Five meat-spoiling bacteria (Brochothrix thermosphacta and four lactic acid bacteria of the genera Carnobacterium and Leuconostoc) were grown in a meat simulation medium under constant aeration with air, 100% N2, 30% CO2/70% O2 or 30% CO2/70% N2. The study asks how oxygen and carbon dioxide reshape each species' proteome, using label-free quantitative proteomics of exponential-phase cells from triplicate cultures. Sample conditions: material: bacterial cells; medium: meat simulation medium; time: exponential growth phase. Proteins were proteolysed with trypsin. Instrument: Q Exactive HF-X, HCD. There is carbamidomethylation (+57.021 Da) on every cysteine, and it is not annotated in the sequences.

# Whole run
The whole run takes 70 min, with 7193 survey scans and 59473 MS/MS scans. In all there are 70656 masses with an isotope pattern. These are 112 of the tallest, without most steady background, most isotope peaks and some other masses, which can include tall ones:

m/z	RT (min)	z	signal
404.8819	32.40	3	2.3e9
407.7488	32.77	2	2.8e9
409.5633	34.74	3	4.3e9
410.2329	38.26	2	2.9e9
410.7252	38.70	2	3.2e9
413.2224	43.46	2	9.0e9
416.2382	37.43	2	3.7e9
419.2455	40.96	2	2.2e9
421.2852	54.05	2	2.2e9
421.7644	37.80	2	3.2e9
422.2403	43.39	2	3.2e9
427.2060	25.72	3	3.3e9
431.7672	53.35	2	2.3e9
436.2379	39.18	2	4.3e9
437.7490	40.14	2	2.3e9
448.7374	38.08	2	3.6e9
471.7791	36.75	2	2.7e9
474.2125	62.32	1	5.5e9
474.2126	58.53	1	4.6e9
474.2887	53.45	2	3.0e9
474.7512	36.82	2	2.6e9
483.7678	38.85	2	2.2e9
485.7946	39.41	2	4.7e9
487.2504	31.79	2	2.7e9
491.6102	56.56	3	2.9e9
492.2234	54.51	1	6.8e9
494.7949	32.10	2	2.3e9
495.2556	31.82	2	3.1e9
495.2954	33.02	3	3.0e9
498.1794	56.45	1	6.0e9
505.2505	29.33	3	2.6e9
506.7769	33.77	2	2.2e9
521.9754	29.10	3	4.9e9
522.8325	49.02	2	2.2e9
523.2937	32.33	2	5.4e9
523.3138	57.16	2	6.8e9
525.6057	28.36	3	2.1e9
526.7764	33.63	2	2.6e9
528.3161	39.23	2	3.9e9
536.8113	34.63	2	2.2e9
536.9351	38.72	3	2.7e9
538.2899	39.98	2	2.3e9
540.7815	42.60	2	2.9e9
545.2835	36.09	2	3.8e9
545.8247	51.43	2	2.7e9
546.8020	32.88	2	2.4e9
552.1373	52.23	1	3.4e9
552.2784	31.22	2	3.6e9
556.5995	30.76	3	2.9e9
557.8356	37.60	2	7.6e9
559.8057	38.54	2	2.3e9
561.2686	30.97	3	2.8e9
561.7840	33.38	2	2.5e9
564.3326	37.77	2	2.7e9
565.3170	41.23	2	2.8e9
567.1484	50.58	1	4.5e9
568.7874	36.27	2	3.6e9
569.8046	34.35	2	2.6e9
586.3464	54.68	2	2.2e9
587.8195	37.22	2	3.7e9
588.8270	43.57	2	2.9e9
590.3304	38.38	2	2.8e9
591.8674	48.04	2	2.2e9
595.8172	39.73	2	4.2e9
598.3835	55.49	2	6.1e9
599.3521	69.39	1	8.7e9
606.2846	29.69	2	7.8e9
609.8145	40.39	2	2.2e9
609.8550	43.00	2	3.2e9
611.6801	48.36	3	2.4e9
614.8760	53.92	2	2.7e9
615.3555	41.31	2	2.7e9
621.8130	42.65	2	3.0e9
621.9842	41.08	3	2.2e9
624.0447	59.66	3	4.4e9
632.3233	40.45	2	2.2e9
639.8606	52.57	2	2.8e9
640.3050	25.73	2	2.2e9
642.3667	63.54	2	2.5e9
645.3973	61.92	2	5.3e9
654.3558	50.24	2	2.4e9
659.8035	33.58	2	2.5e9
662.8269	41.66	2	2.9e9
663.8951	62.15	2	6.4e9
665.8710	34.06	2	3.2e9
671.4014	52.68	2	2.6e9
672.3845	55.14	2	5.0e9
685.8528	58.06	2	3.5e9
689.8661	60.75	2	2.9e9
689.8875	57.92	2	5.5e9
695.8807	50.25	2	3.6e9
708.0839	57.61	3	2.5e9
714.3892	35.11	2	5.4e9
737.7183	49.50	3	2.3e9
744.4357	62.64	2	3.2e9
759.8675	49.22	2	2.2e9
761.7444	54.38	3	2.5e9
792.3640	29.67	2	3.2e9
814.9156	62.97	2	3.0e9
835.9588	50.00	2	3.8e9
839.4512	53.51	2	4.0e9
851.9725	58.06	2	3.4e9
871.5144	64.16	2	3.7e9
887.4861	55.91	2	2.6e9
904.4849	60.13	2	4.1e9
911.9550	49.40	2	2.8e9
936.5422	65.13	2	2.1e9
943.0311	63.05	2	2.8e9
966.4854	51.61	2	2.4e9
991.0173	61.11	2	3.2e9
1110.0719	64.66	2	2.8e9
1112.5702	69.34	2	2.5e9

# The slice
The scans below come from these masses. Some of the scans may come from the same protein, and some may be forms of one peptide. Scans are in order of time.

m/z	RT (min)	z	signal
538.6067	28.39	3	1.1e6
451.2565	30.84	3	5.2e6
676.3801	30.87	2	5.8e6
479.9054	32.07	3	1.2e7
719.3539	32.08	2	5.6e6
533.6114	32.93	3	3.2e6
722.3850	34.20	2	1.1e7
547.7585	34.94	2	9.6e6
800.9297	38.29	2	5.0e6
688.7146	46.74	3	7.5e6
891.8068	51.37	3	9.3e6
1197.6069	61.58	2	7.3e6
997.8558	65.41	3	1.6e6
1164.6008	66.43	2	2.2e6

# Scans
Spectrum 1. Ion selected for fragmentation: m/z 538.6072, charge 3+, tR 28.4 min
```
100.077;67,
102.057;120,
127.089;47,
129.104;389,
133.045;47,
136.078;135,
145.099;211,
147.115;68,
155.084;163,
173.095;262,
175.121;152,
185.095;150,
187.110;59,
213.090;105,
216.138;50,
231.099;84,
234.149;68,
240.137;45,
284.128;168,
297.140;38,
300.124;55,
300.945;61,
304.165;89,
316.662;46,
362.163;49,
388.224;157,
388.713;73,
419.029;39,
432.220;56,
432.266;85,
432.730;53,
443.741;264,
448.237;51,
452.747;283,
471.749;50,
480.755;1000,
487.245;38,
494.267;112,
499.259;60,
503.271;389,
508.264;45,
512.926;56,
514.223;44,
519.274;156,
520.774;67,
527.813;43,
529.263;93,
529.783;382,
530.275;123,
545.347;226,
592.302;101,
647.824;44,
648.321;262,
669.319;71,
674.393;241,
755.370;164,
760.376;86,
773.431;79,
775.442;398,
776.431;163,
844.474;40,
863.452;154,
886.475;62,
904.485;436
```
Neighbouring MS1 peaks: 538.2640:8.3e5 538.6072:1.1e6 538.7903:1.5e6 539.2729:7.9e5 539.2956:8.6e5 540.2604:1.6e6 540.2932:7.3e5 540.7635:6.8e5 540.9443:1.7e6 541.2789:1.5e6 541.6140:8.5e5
Peaks accounted for: 147.115 y1; 592.302 y5; 755.370 y6; 316.662 b5++; 760.376 b6; 129.104 y1-H2O; 102.057 imm E; 136.078 imm Y
Suggested sequence: KINEM[Oxidation]QVYSTEQK
How sure: 0.90
Other candidates: nothing close
Source protein: NodB homology domain-containing protein (CKN69_08305, A0A5F0MEI6)

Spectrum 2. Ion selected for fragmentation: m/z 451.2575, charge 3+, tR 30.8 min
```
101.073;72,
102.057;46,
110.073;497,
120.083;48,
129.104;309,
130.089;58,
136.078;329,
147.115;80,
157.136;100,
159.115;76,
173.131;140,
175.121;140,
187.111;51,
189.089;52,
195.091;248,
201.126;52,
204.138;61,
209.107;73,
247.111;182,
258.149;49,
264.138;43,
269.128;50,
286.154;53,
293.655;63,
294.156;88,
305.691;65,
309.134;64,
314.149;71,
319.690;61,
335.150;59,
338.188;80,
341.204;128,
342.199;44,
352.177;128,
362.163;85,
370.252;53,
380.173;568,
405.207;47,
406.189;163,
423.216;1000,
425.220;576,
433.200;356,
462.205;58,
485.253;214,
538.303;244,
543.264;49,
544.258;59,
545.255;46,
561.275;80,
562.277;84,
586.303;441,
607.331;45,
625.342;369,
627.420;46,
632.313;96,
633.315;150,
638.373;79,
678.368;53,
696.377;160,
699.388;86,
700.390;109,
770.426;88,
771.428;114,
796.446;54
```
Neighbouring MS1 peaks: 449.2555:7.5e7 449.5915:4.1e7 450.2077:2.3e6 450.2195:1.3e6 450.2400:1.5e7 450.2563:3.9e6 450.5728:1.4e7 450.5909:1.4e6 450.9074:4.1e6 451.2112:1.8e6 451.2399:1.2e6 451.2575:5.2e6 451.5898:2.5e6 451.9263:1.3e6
Peaks accounted for: 175.121 y1; 338.188 y2; 425.220 y3; 538.303 y4; 625.342 y5; 696.377 y6; 370.252 b3; 607.331 y5-H2O; 678.368 y6-H2O; 638.373 b6-H2O; 319.690 b6-H2O++; 796.446 b8-H2O; 314.149 QQG internal; 101.073 imm Q; 136.078 imm Y
Suggested sequence: KIQQGTASLSYR
How sure: 0.99
Other candidates: nothing close
Source protein: NodB homology domain-containing protein (CKN69_08305, A0A5F0MEI6)
Looks chimeric with: QYTSVAITGSHGK, charge 3, m/z 450.24; its peaks: 147.115 y1; 204.138 y2; 485.253 y5; 586.303 y6; 699.388 y7; 770.426 y8

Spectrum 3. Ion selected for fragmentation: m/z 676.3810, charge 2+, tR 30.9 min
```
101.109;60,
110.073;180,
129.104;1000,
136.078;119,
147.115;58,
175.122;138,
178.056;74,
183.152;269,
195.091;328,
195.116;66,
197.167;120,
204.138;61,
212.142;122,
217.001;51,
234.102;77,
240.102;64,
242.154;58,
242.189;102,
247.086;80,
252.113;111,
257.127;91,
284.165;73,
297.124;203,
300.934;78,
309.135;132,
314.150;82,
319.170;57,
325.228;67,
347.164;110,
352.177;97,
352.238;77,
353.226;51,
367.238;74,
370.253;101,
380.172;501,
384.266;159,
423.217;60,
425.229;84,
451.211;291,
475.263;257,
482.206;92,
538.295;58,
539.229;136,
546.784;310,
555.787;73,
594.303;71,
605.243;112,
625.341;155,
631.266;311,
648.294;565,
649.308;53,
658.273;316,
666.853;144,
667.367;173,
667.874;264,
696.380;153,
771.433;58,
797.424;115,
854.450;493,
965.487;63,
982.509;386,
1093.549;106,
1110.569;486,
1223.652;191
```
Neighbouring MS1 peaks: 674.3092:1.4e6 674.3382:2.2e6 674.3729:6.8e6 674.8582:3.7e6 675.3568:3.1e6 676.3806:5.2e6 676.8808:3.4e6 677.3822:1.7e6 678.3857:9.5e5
Same neutral mass as scan 2, in a different charge state and at about the same time. The peaks in common include that scan's b3, y1, y5 and y6.
Peaks accounted for: 175.122 y1; 625.341 y5; 696.380 y6; 797.424 y7; 854.450 y8; 982.509 y9; 1110.569 y10; 555.787 y10++; 1223.652 y11; 242.189 b2; 370.253 b3; 965.487 y9-NH3; 1093.549 y10-NH3; 546.784 y10-H2O++; 352.238 b3-H2O; 353.226 b3-NH3; 101.109 a1; 667.367 precursor-H2O++; 667.874 precursor-NH3++; 314.150 QQG internal; 136.078 imm Y
Suggested sequence: KIQQGTASLSYR
How sure: 0.99
Other candidates: nothing close
Source protein: NodB homology domain-containing protein (CKN69_08305, A0A5F0MEI6)

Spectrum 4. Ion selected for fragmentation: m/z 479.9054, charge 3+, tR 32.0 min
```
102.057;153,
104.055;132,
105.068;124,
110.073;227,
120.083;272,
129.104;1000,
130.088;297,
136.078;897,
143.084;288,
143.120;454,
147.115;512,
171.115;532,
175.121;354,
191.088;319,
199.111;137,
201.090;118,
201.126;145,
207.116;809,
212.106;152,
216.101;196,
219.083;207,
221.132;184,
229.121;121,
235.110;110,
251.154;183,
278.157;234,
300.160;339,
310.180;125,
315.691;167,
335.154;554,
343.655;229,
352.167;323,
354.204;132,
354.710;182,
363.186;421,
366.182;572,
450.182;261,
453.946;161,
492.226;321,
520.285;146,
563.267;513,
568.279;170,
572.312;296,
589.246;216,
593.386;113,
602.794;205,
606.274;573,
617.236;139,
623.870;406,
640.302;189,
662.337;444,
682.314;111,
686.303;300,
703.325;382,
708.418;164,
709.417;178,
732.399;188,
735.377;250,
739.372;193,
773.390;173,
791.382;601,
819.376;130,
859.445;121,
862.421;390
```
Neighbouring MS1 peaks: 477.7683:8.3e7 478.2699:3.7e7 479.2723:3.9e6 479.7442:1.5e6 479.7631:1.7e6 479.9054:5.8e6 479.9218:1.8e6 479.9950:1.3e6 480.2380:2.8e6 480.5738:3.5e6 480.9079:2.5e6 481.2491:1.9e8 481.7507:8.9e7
Peaks accounted for: 175.121 y1; 363.186 y3; 492.226 y4; 606.274 y5; 703.325 y6; 352.167 y6++; 216.101 b2; 572.312 b5; 735.377 b6; 589.246 y5-NH3; 686.303 y6-NH3; 343.655 y6-NH3++; 520.285 KIDY internal; 102.057 imm E; 104.055 imm M; 136.078 imm Y
Suggested sequence: SQKIDYPNEGMR
How sure: 0.99
Other candidates: nothing close
Source protein: NodB homology domain-containing protein (CKN69_08305, A0A5F0MEI6)

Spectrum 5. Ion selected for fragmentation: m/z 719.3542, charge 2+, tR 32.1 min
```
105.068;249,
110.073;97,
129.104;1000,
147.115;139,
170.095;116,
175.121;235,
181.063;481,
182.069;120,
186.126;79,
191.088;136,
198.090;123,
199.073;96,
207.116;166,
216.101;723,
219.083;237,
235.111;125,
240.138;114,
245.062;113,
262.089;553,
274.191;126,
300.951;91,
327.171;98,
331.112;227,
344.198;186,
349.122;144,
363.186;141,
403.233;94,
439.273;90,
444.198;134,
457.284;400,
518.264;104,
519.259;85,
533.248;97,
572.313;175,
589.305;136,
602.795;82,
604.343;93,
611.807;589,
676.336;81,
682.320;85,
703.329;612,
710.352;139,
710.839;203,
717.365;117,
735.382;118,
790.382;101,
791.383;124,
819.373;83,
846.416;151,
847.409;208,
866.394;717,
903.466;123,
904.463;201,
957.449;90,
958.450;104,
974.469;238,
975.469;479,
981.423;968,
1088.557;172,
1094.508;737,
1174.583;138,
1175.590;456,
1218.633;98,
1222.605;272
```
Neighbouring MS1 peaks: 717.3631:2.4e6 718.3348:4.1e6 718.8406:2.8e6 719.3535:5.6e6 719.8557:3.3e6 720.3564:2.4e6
Same neutral mass as scan 4, in a different charge state and at about the same time. Shared peaks include that scan's b2, b5, b6, y1, y3 and y6.
Peaks accounted for: 175.121 y1; 363.186 y3; 703.329 y6; 866.394 y7; 981.423 y8; 1094.508 y9; 1222.605 y10; 611.807 y10++; 216.101 b2; 344.198 b3; 457.284 b4; 572.313 b5; 735.382 b6; 198.090 b2-H2O; 199.073 b2-NH3; 327.171 b3-NH3; 439.273 b4-H2O; 717.365 b6-H2O; 710.352 precursor-H2O++; 710.839 precursor-NH3++
Suggested sequence: SQKIDYPNEGMR
How sure: 0.99
Other candidates: nothing close
Source protein: NodB homology domain-containing protein (CKN69_08305, A0A5F0MEI6)

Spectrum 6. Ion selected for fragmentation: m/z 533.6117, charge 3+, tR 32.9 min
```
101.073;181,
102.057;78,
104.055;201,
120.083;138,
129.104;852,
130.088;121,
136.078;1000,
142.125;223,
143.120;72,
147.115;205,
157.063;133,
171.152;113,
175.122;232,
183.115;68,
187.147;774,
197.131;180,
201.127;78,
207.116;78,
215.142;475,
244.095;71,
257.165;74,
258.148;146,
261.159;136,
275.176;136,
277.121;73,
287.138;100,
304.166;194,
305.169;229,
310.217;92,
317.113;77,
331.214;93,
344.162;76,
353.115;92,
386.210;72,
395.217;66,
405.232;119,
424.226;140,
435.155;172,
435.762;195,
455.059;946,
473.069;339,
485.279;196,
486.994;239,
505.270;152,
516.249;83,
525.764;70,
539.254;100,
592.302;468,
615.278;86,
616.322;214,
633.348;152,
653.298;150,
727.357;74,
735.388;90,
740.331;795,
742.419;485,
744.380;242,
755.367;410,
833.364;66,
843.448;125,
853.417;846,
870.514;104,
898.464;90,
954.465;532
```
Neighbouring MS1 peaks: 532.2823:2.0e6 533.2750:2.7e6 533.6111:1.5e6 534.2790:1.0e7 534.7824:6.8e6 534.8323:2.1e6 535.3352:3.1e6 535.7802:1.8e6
Peaks accounted for: 147.115 y1; 275.176 y2; 505.270 y4; 592.302 y5; 755.367 y6; 485.279 b4; 616.322 b5; 744.380 b6; 843.448 b7; 129.104 y1-H2O; 130.088 y1-NH3; 257.165 y2-H2O; 258.148 y2-NH3; 386.210 y3-H2O; 727.357 b6-NH3; 101.073 imm Q; 102.057 imm E; 104.055 imm M; 136.078 imm Y
Suggested sequence: KINEMQVYSTEQK as its M+1 isotope
How sure: 0.99
Other candidates: nothing close
Source protein: NodB homology domain-containing protein (CKN69_08305, A0A5F0MEI6)

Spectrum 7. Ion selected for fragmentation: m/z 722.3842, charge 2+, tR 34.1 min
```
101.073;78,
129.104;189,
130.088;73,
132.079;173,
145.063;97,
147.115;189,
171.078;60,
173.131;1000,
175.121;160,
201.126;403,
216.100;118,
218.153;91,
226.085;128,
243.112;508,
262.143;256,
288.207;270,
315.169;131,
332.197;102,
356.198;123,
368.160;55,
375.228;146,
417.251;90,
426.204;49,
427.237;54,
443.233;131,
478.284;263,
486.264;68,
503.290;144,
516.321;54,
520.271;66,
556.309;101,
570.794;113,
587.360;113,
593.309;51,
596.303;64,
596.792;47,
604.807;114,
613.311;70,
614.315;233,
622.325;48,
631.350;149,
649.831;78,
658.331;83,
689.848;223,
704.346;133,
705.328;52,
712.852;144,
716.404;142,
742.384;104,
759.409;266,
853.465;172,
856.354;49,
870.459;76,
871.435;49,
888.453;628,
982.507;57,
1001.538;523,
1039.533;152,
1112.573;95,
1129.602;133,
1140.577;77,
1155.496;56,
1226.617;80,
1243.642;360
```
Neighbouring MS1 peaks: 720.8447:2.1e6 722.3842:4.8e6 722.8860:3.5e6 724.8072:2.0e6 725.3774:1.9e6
Peaks accounted for: 147.115 y1; 262.143 y2; 375.228 y3; 503.290 y4; 631.350 y5; 759.409 y6; 888.453 y7; 1001.538 y8; 1129.602 y9; 1243.642 y10; 622.325 y10++; 201.126 b2; 315.169 b3; 443.233 b4; 129.104 y1-H2O; 130.088 y1-NH3; 486.264 y4-NH3; 742.384 y6-NH3; 871.435 y7-NH3; 1112.573 y9-NH3; 1226.617 y10-NH3; 426.204 b4-NH3; 173.131 a2; 243.112 NQ internal; 356.198 NQL internal; 101.073 imm Q
Suggested sequence: TVNQLEQQQLN[Deamidated]K
How sure: 0.99
Other candidates: nothing close
Source protein: NodB homology domain-containing protein (CKN69_08305, A0A5F0MEI6)

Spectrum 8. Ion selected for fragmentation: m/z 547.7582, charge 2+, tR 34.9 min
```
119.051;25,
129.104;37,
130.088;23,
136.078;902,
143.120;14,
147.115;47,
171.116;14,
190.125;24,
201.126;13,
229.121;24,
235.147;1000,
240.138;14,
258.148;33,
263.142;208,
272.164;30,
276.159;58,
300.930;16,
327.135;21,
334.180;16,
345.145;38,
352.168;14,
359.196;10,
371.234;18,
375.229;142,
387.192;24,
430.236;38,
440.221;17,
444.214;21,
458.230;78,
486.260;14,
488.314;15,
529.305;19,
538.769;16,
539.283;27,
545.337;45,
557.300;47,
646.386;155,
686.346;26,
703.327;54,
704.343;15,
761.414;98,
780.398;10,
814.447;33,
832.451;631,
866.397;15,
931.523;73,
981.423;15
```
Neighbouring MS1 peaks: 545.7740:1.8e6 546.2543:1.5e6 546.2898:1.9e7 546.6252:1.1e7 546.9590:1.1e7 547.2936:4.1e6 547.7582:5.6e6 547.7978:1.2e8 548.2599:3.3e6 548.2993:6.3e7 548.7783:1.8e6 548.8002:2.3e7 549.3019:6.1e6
Compared with scan 5, the neutral mass is about 343.19 Da lighter. Shared peaks include scan 5's y6, y7 and y8. Shifted by that mass: scan 5's b5 to 229.121 (b2 here).
Peaks accounted for: 703.327 y6; 352.168 y6++; 866.397 y7; 981.423 y8; 229.121 b2; 201.126 a2; 136.078 imm Y
Suggested sequence: IDYPNEGMR
How sure: 0.90
Other candidates: nothing close
Source protein: NodB homology domain-containing protein (CKN69_08305, A0A5F0MEI6)
Looks chimeric with: YVADTGIVEK, charge 2, m/z 547.80; its peaks: 147.115 y1; 263.142 b2; 276.159 y2; 334.180 b3; 375.229 y3; 488.314 y4; 545.337 y5; 646.386 y6; 761.414 y7; 832.451 y8; 931.523 y9

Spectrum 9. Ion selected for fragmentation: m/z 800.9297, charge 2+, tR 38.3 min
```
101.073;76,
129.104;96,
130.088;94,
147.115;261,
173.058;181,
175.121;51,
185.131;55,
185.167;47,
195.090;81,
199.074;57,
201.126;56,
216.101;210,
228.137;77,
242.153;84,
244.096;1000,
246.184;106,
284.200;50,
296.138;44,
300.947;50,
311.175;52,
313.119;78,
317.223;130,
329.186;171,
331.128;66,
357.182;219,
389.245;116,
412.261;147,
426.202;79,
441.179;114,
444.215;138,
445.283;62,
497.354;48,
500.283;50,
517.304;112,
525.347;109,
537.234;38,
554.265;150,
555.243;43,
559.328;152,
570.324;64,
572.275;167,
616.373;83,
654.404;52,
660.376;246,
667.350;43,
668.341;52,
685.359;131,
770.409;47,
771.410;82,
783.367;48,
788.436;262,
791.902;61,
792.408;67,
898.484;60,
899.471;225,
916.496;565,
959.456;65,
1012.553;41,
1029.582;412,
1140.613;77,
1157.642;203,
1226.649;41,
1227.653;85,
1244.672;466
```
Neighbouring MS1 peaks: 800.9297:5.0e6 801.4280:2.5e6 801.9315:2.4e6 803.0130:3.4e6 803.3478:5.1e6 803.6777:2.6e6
Peaks accounted for: 147.115 y1; 246.184 y2; 317.223 y3; 445.283 y4; 559.328 y5; 660.376 y6; 788.436 y7; 916.496 y8; 1029.582 y9; 1157.642 y10; 1244.672 y11; 173.058 b2; 244.096 b3; 357.182 b4; 444.215 b5; 572.275 b6; 685.359 b7; 129.104 y1-H2O; 130.088 y1-NH3; 771.410 y7-NH3; 898.484 y8-H2O; 899.471 y8-NH3; 1012.553 y9-NH3; 1140.613 y10-NH3; 570.324 y10-H2O++; 1227.653 y11-NH3; 426.202 b5-H2O; 554.265 b6-H2O; 555.243 b6-NH3; 667.350 b7-H2O; 216.101 a3; 329.186 a4; 792.408 precursor-NH3++; 185.131 AL internal; 201.126 LS internal; 242.153 QI internal; 101.073 imm Q
Suggested sequence: DGALSQIQQTNQAVK
How sure: 0.99
Other candidates: nothing close
Source protein: NodB homology domain-containing protein (CKN69_08305, A0A5F0MEI6)

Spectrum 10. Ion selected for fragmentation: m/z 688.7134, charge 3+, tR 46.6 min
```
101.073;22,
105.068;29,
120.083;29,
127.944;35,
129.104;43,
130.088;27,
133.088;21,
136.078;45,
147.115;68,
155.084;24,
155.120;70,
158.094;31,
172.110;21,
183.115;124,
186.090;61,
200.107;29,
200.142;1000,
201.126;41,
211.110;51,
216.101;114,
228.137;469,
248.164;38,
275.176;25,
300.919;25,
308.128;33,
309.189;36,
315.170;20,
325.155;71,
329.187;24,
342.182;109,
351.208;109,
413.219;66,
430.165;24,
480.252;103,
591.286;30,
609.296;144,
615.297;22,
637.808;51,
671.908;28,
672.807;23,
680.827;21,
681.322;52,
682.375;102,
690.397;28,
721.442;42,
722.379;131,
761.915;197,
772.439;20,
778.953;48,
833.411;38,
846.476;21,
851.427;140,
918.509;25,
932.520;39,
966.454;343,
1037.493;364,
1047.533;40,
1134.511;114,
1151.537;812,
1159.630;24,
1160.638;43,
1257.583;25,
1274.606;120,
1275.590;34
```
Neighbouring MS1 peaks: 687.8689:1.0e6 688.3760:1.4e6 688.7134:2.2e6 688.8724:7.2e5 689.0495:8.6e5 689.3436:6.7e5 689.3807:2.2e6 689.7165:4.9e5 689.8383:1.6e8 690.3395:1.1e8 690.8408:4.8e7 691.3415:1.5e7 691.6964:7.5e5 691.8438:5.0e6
Peaks accounted for: 147.115 y1; 248.164 y2; 846.476 y8; 671.908 y12++; 721.442 y13++; 778.953 y14++; 932.520 y17++; 200.107 b2; 129.104 y1-H2O; 130.088 y1-NH3; 101.073 a1; 172.110 a2; 682.375 precursor-H2O+++; 136.078 imm Y
Suggested sequence: QASGYDVQLVRPPYGAITK as its M+1 isotope
How sure: 0.90
Other candidates: nothing close
Source protein: NodB homology domain-containing protein (CKN69_08305, A0A5F0MEI6)

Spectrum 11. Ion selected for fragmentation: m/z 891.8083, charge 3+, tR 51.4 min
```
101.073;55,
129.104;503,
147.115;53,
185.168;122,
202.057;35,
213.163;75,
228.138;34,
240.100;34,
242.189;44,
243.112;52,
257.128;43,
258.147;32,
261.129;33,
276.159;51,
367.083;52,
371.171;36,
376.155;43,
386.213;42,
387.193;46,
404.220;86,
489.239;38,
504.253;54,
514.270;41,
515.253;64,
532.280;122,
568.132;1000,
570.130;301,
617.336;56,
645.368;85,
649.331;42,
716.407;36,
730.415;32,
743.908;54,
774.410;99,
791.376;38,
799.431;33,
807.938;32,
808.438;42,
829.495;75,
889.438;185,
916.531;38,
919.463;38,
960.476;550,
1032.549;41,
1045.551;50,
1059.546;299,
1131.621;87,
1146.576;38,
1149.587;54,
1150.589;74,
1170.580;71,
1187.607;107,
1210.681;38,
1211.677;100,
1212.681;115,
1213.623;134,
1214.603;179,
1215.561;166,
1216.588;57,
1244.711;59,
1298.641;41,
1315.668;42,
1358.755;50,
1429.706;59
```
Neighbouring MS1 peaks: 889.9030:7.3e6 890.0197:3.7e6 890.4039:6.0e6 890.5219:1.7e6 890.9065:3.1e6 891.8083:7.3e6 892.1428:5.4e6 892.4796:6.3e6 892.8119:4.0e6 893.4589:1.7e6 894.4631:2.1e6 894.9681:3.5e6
Peaks accounted for: 147.115 y1; 276.159 y2; 404.220 y3; 532.280 y4; 645.368 y5; 774.410 y6; 889.438 y7; 960.476 y8; 1059.546 y9; 1187.607 y10; 1315.668 y11; 1429.706 y12; 213.163 b2; 716.407 b6; 829.495 b7; 916.531 b8; 1131.621 b10; 1244.711 b11; 1358.755 b12; 743.908 b13++; 807.938 b14++; 129.104 y1-H2O; 258.147 y2-H2O; 386.213 y3-H2O; 387.193 y3-NH3; 514.270 y4-H2O; 515.253 y4-NH3; 1170.580 y10-NH3; 1298.641 y11-NH3; 649.331 y11-H2O++; 799.431 b14-NH3++; 185.168 a2; 228.138 LN internal; 242.189 IK internal; 243.112 NQ internal; 257.128 QQ internal; 371.171 NQQ internal; 376.155 PDY internal; 489.239 PDYL internal; 504.253 KPDY internal; 101.073 imm Q; 808.438 b14++ 13C
Suggested sequence: VIKPDYLSSQLNQQVADEIQQEK
How sure: 0.99
Other candidates: nothing close
Source protein: NodB homology domain-containing protein (CKN69_08305, A0A5F0MEI6)

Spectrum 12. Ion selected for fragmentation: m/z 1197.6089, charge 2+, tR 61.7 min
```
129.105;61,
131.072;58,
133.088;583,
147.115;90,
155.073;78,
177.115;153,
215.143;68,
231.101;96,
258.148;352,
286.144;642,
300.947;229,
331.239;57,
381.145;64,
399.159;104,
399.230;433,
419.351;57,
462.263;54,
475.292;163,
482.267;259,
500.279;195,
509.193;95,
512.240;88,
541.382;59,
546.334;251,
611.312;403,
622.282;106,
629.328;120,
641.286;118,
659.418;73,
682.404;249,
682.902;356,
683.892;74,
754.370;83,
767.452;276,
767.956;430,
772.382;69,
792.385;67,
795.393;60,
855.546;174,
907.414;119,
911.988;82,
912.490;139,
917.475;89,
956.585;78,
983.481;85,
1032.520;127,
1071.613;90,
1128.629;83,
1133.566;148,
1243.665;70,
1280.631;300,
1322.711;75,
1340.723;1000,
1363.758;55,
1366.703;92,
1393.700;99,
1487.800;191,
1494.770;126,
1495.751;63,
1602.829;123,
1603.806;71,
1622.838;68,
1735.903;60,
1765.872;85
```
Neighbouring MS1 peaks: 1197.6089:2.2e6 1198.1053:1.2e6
Peaks accounted for: 147.115 y1; 462.263 y4; 917.475 y9; 1032.520 y10; 1133.566 y11; 1280.631 y12; 1393.700 y13; 1494.770 y14; 1622.838 y15; 1735.903 y16; 772.382 b7; 129.105 y1-H2O; 399.159 b4-H2O; 512.240 b5-H2O; 641.286 b6-H2O; 754.370 b7-H2O; 983.481 b9-H2O
Suggested sequence: EGTELELQTIFTDANNGVDSLK
How sure: 0.90
Other candidates: nothing close
Source protein: NodB homology domain-containing protein (CKN69_08305, A0A5F0MEI6)

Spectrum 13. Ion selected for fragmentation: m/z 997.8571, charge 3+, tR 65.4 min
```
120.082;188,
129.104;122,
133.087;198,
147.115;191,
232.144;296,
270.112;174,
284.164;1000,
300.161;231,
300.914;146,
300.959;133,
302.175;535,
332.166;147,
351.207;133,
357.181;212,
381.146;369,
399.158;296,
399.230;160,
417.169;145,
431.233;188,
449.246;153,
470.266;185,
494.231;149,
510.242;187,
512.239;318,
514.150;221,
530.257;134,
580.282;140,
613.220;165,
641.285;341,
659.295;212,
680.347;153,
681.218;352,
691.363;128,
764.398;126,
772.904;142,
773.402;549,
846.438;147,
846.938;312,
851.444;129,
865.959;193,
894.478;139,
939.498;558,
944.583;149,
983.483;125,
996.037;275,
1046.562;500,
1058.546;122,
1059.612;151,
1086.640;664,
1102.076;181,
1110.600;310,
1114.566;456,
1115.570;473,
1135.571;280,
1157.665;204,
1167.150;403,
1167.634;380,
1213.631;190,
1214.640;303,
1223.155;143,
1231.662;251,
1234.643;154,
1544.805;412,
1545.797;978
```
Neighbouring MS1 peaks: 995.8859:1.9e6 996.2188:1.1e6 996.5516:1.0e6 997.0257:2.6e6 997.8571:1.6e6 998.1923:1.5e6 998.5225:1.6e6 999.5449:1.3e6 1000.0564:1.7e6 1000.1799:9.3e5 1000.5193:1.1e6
Peaks accounted for: 147.115 y1; 944.583 y8; 1059.612 y9; 865.959 y16++; 939.498 y17++; 996.037 y18++; 1046.562 y19++; 1110.600 y20++; 1167.150 y21++; 1231.662 y22++; 417.169 b4; 530.257 b5; 659.295 b6; 1114.566 b10; 129.104 y1-H2O; 1102.076 y20-NH3++; 1223.155 y22-NH3++; 270.112 b3-H2O; 399.158 b4-H2O; 512.239 b5-H2O; 641.285 b6-H2O; 983.483 b9-H2O; 357.181 QDI internal; 470.266 QDII internal; 120.082 imm F; 1115.570 b10 13C
Suggested sequence: EGTELELQTIFTDANNGVDSLKQDIIK
How sure: 0.90
Other candidates: nothing close
Source protein: NodB homology domain-containing protein (CKN69_08305, A0A5F0MEI6)
Looks chimeric with: STIFPSFVGYTIAVYDGR, charge 2, m/z 997.02; its peaks: 232.144 y2; 302.175 b3; 449.246 b4; 680.347 y6; 894.478 y8; 1213.631 y11

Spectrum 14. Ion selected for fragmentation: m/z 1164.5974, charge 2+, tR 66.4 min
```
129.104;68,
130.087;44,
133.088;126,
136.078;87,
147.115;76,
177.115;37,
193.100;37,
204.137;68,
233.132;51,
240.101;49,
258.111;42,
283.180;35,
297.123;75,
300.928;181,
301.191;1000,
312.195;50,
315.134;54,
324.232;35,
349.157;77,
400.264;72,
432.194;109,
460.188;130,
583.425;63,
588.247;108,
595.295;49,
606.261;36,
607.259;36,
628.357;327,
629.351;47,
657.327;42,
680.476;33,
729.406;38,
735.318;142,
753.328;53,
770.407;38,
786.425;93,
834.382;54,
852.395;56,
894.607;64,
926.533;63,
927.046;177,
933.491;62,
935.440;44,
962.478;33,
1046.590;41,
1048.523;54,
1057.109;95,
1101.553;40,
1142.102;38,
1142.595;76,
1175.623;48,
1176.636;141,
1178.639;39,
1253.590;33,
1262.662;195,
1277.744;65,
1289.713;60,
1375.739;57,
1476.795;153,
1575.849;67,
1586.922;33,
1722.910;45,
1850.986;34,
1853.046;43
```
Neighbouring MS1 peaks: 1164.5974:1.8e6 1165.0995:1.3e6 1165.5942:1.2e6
Peaks accounted for: 147.115 y1; 204.137 y2; 301.191 y3; 400.264 y4; 628.357 y6; 729.406 y7; 786.425 y8; 933.491 y9; 1046.590 y10; 1175.623 y11; 1262.662 y12; 1375.739 y13; 1476.795 y14; 1575.849 y15; 1722.910 y16; 1850.986 y17; 258.111 b2; 315.134 b3; 606.261 b5; 753.328 b6; 852.395 b7; 129.104 y1-H2O; 130.087 y1-NH3; 283.180 y3-H2O; 240.101 b2-H2O; 297.123 b3-H2O; 460.188 b4-H2O; 588.247 b5-H2O; 735.318 b6-H2O; 834.382 b7-H2O; 935.440 b8-H2O; 1048.523 b9-H2O; 349.157 QGY internal; 136.078 imm Y
Suggested sequence: EQGYQFVTISELFGTPMVPGK
How sure: 0.99
Other candidates: nothing close
Source protein: NodB homology domain-containing protein (CKN69_08305, A0A5F0MEI6)

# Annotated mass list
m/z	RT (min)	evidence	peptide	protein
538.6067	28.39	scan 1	KINEM[Oxidation]QVYSTEQK	NodB homology domain-containing protein (A0A5F0MEI6)
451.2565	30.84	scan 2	KIQQGTASLSYR	NodB homology domain-containing protein (A0A5F0MEI6)
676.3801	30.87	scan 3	KIQQGTASLSYR	NodB homology domain-containing protein (A0A5F0MEI6)
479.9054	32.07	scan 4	SQKIDYPNEGMR	NodB homology domain-containing protein (A0A5F0MEI6)
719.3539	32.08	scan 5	SQKIDYPNEGMR	NodB homology domain-containing protein (A0A5F0MEI6)
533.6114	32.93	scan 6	KINEMQVYSTEQK as its M+1 isotope	NodB homology domain-containing protein (A0A5F0MEI6)
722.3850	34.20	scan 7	TVNQLEQQQLN[Deamidated]K	NodB homology domain-containing protein (A0A5F0MEI6)
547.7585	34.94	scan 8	IDYPNEGMR	NodB homology domain-containing protein (A0A5F0MEI6)
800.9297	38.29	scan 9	DGALSQIQQTNQAVK	NodB homology domain-containing protein (A0A5F0MEI6)
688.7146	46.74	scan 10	QASGYDVQLVRPPYGAITK as its M+1 isotope	NodB homology domain-containing protein (A0A5F0MEI6)
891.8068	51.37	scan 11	VIKPDYLSSQLNQQVADEIQQEK	NodB homology domain-containing protein (A0A5F0MEI6)
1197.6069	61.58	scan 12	EGTELELQTIFTDANNGVDSLK	NodB homology domain-containing protein (A0A5F0MEI6)
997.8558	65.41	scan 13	EGTELELQTIFTDANNGVDSLKQDIIK	NodB homology domain-containing protein (A0A5F0MEI6)
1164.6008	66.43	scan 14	EQGYQFVTISELFGTPMVPGK	NodB homology domain-containing protein (A0A5F0MEI6)

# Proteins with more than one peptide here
- Scans 1, 2, 3, 4, 5, 6, 7, 8, 9, 10, 11, 12, 13 and 14: 11 peptides of NodB homology domain-containing protein (CKN69_08305, A0A5F0MEI6). These scans cover residues 28-39, 45-56, 87-98, 126-165, 209-231, 328-361 and 425-445 of its 450 residues.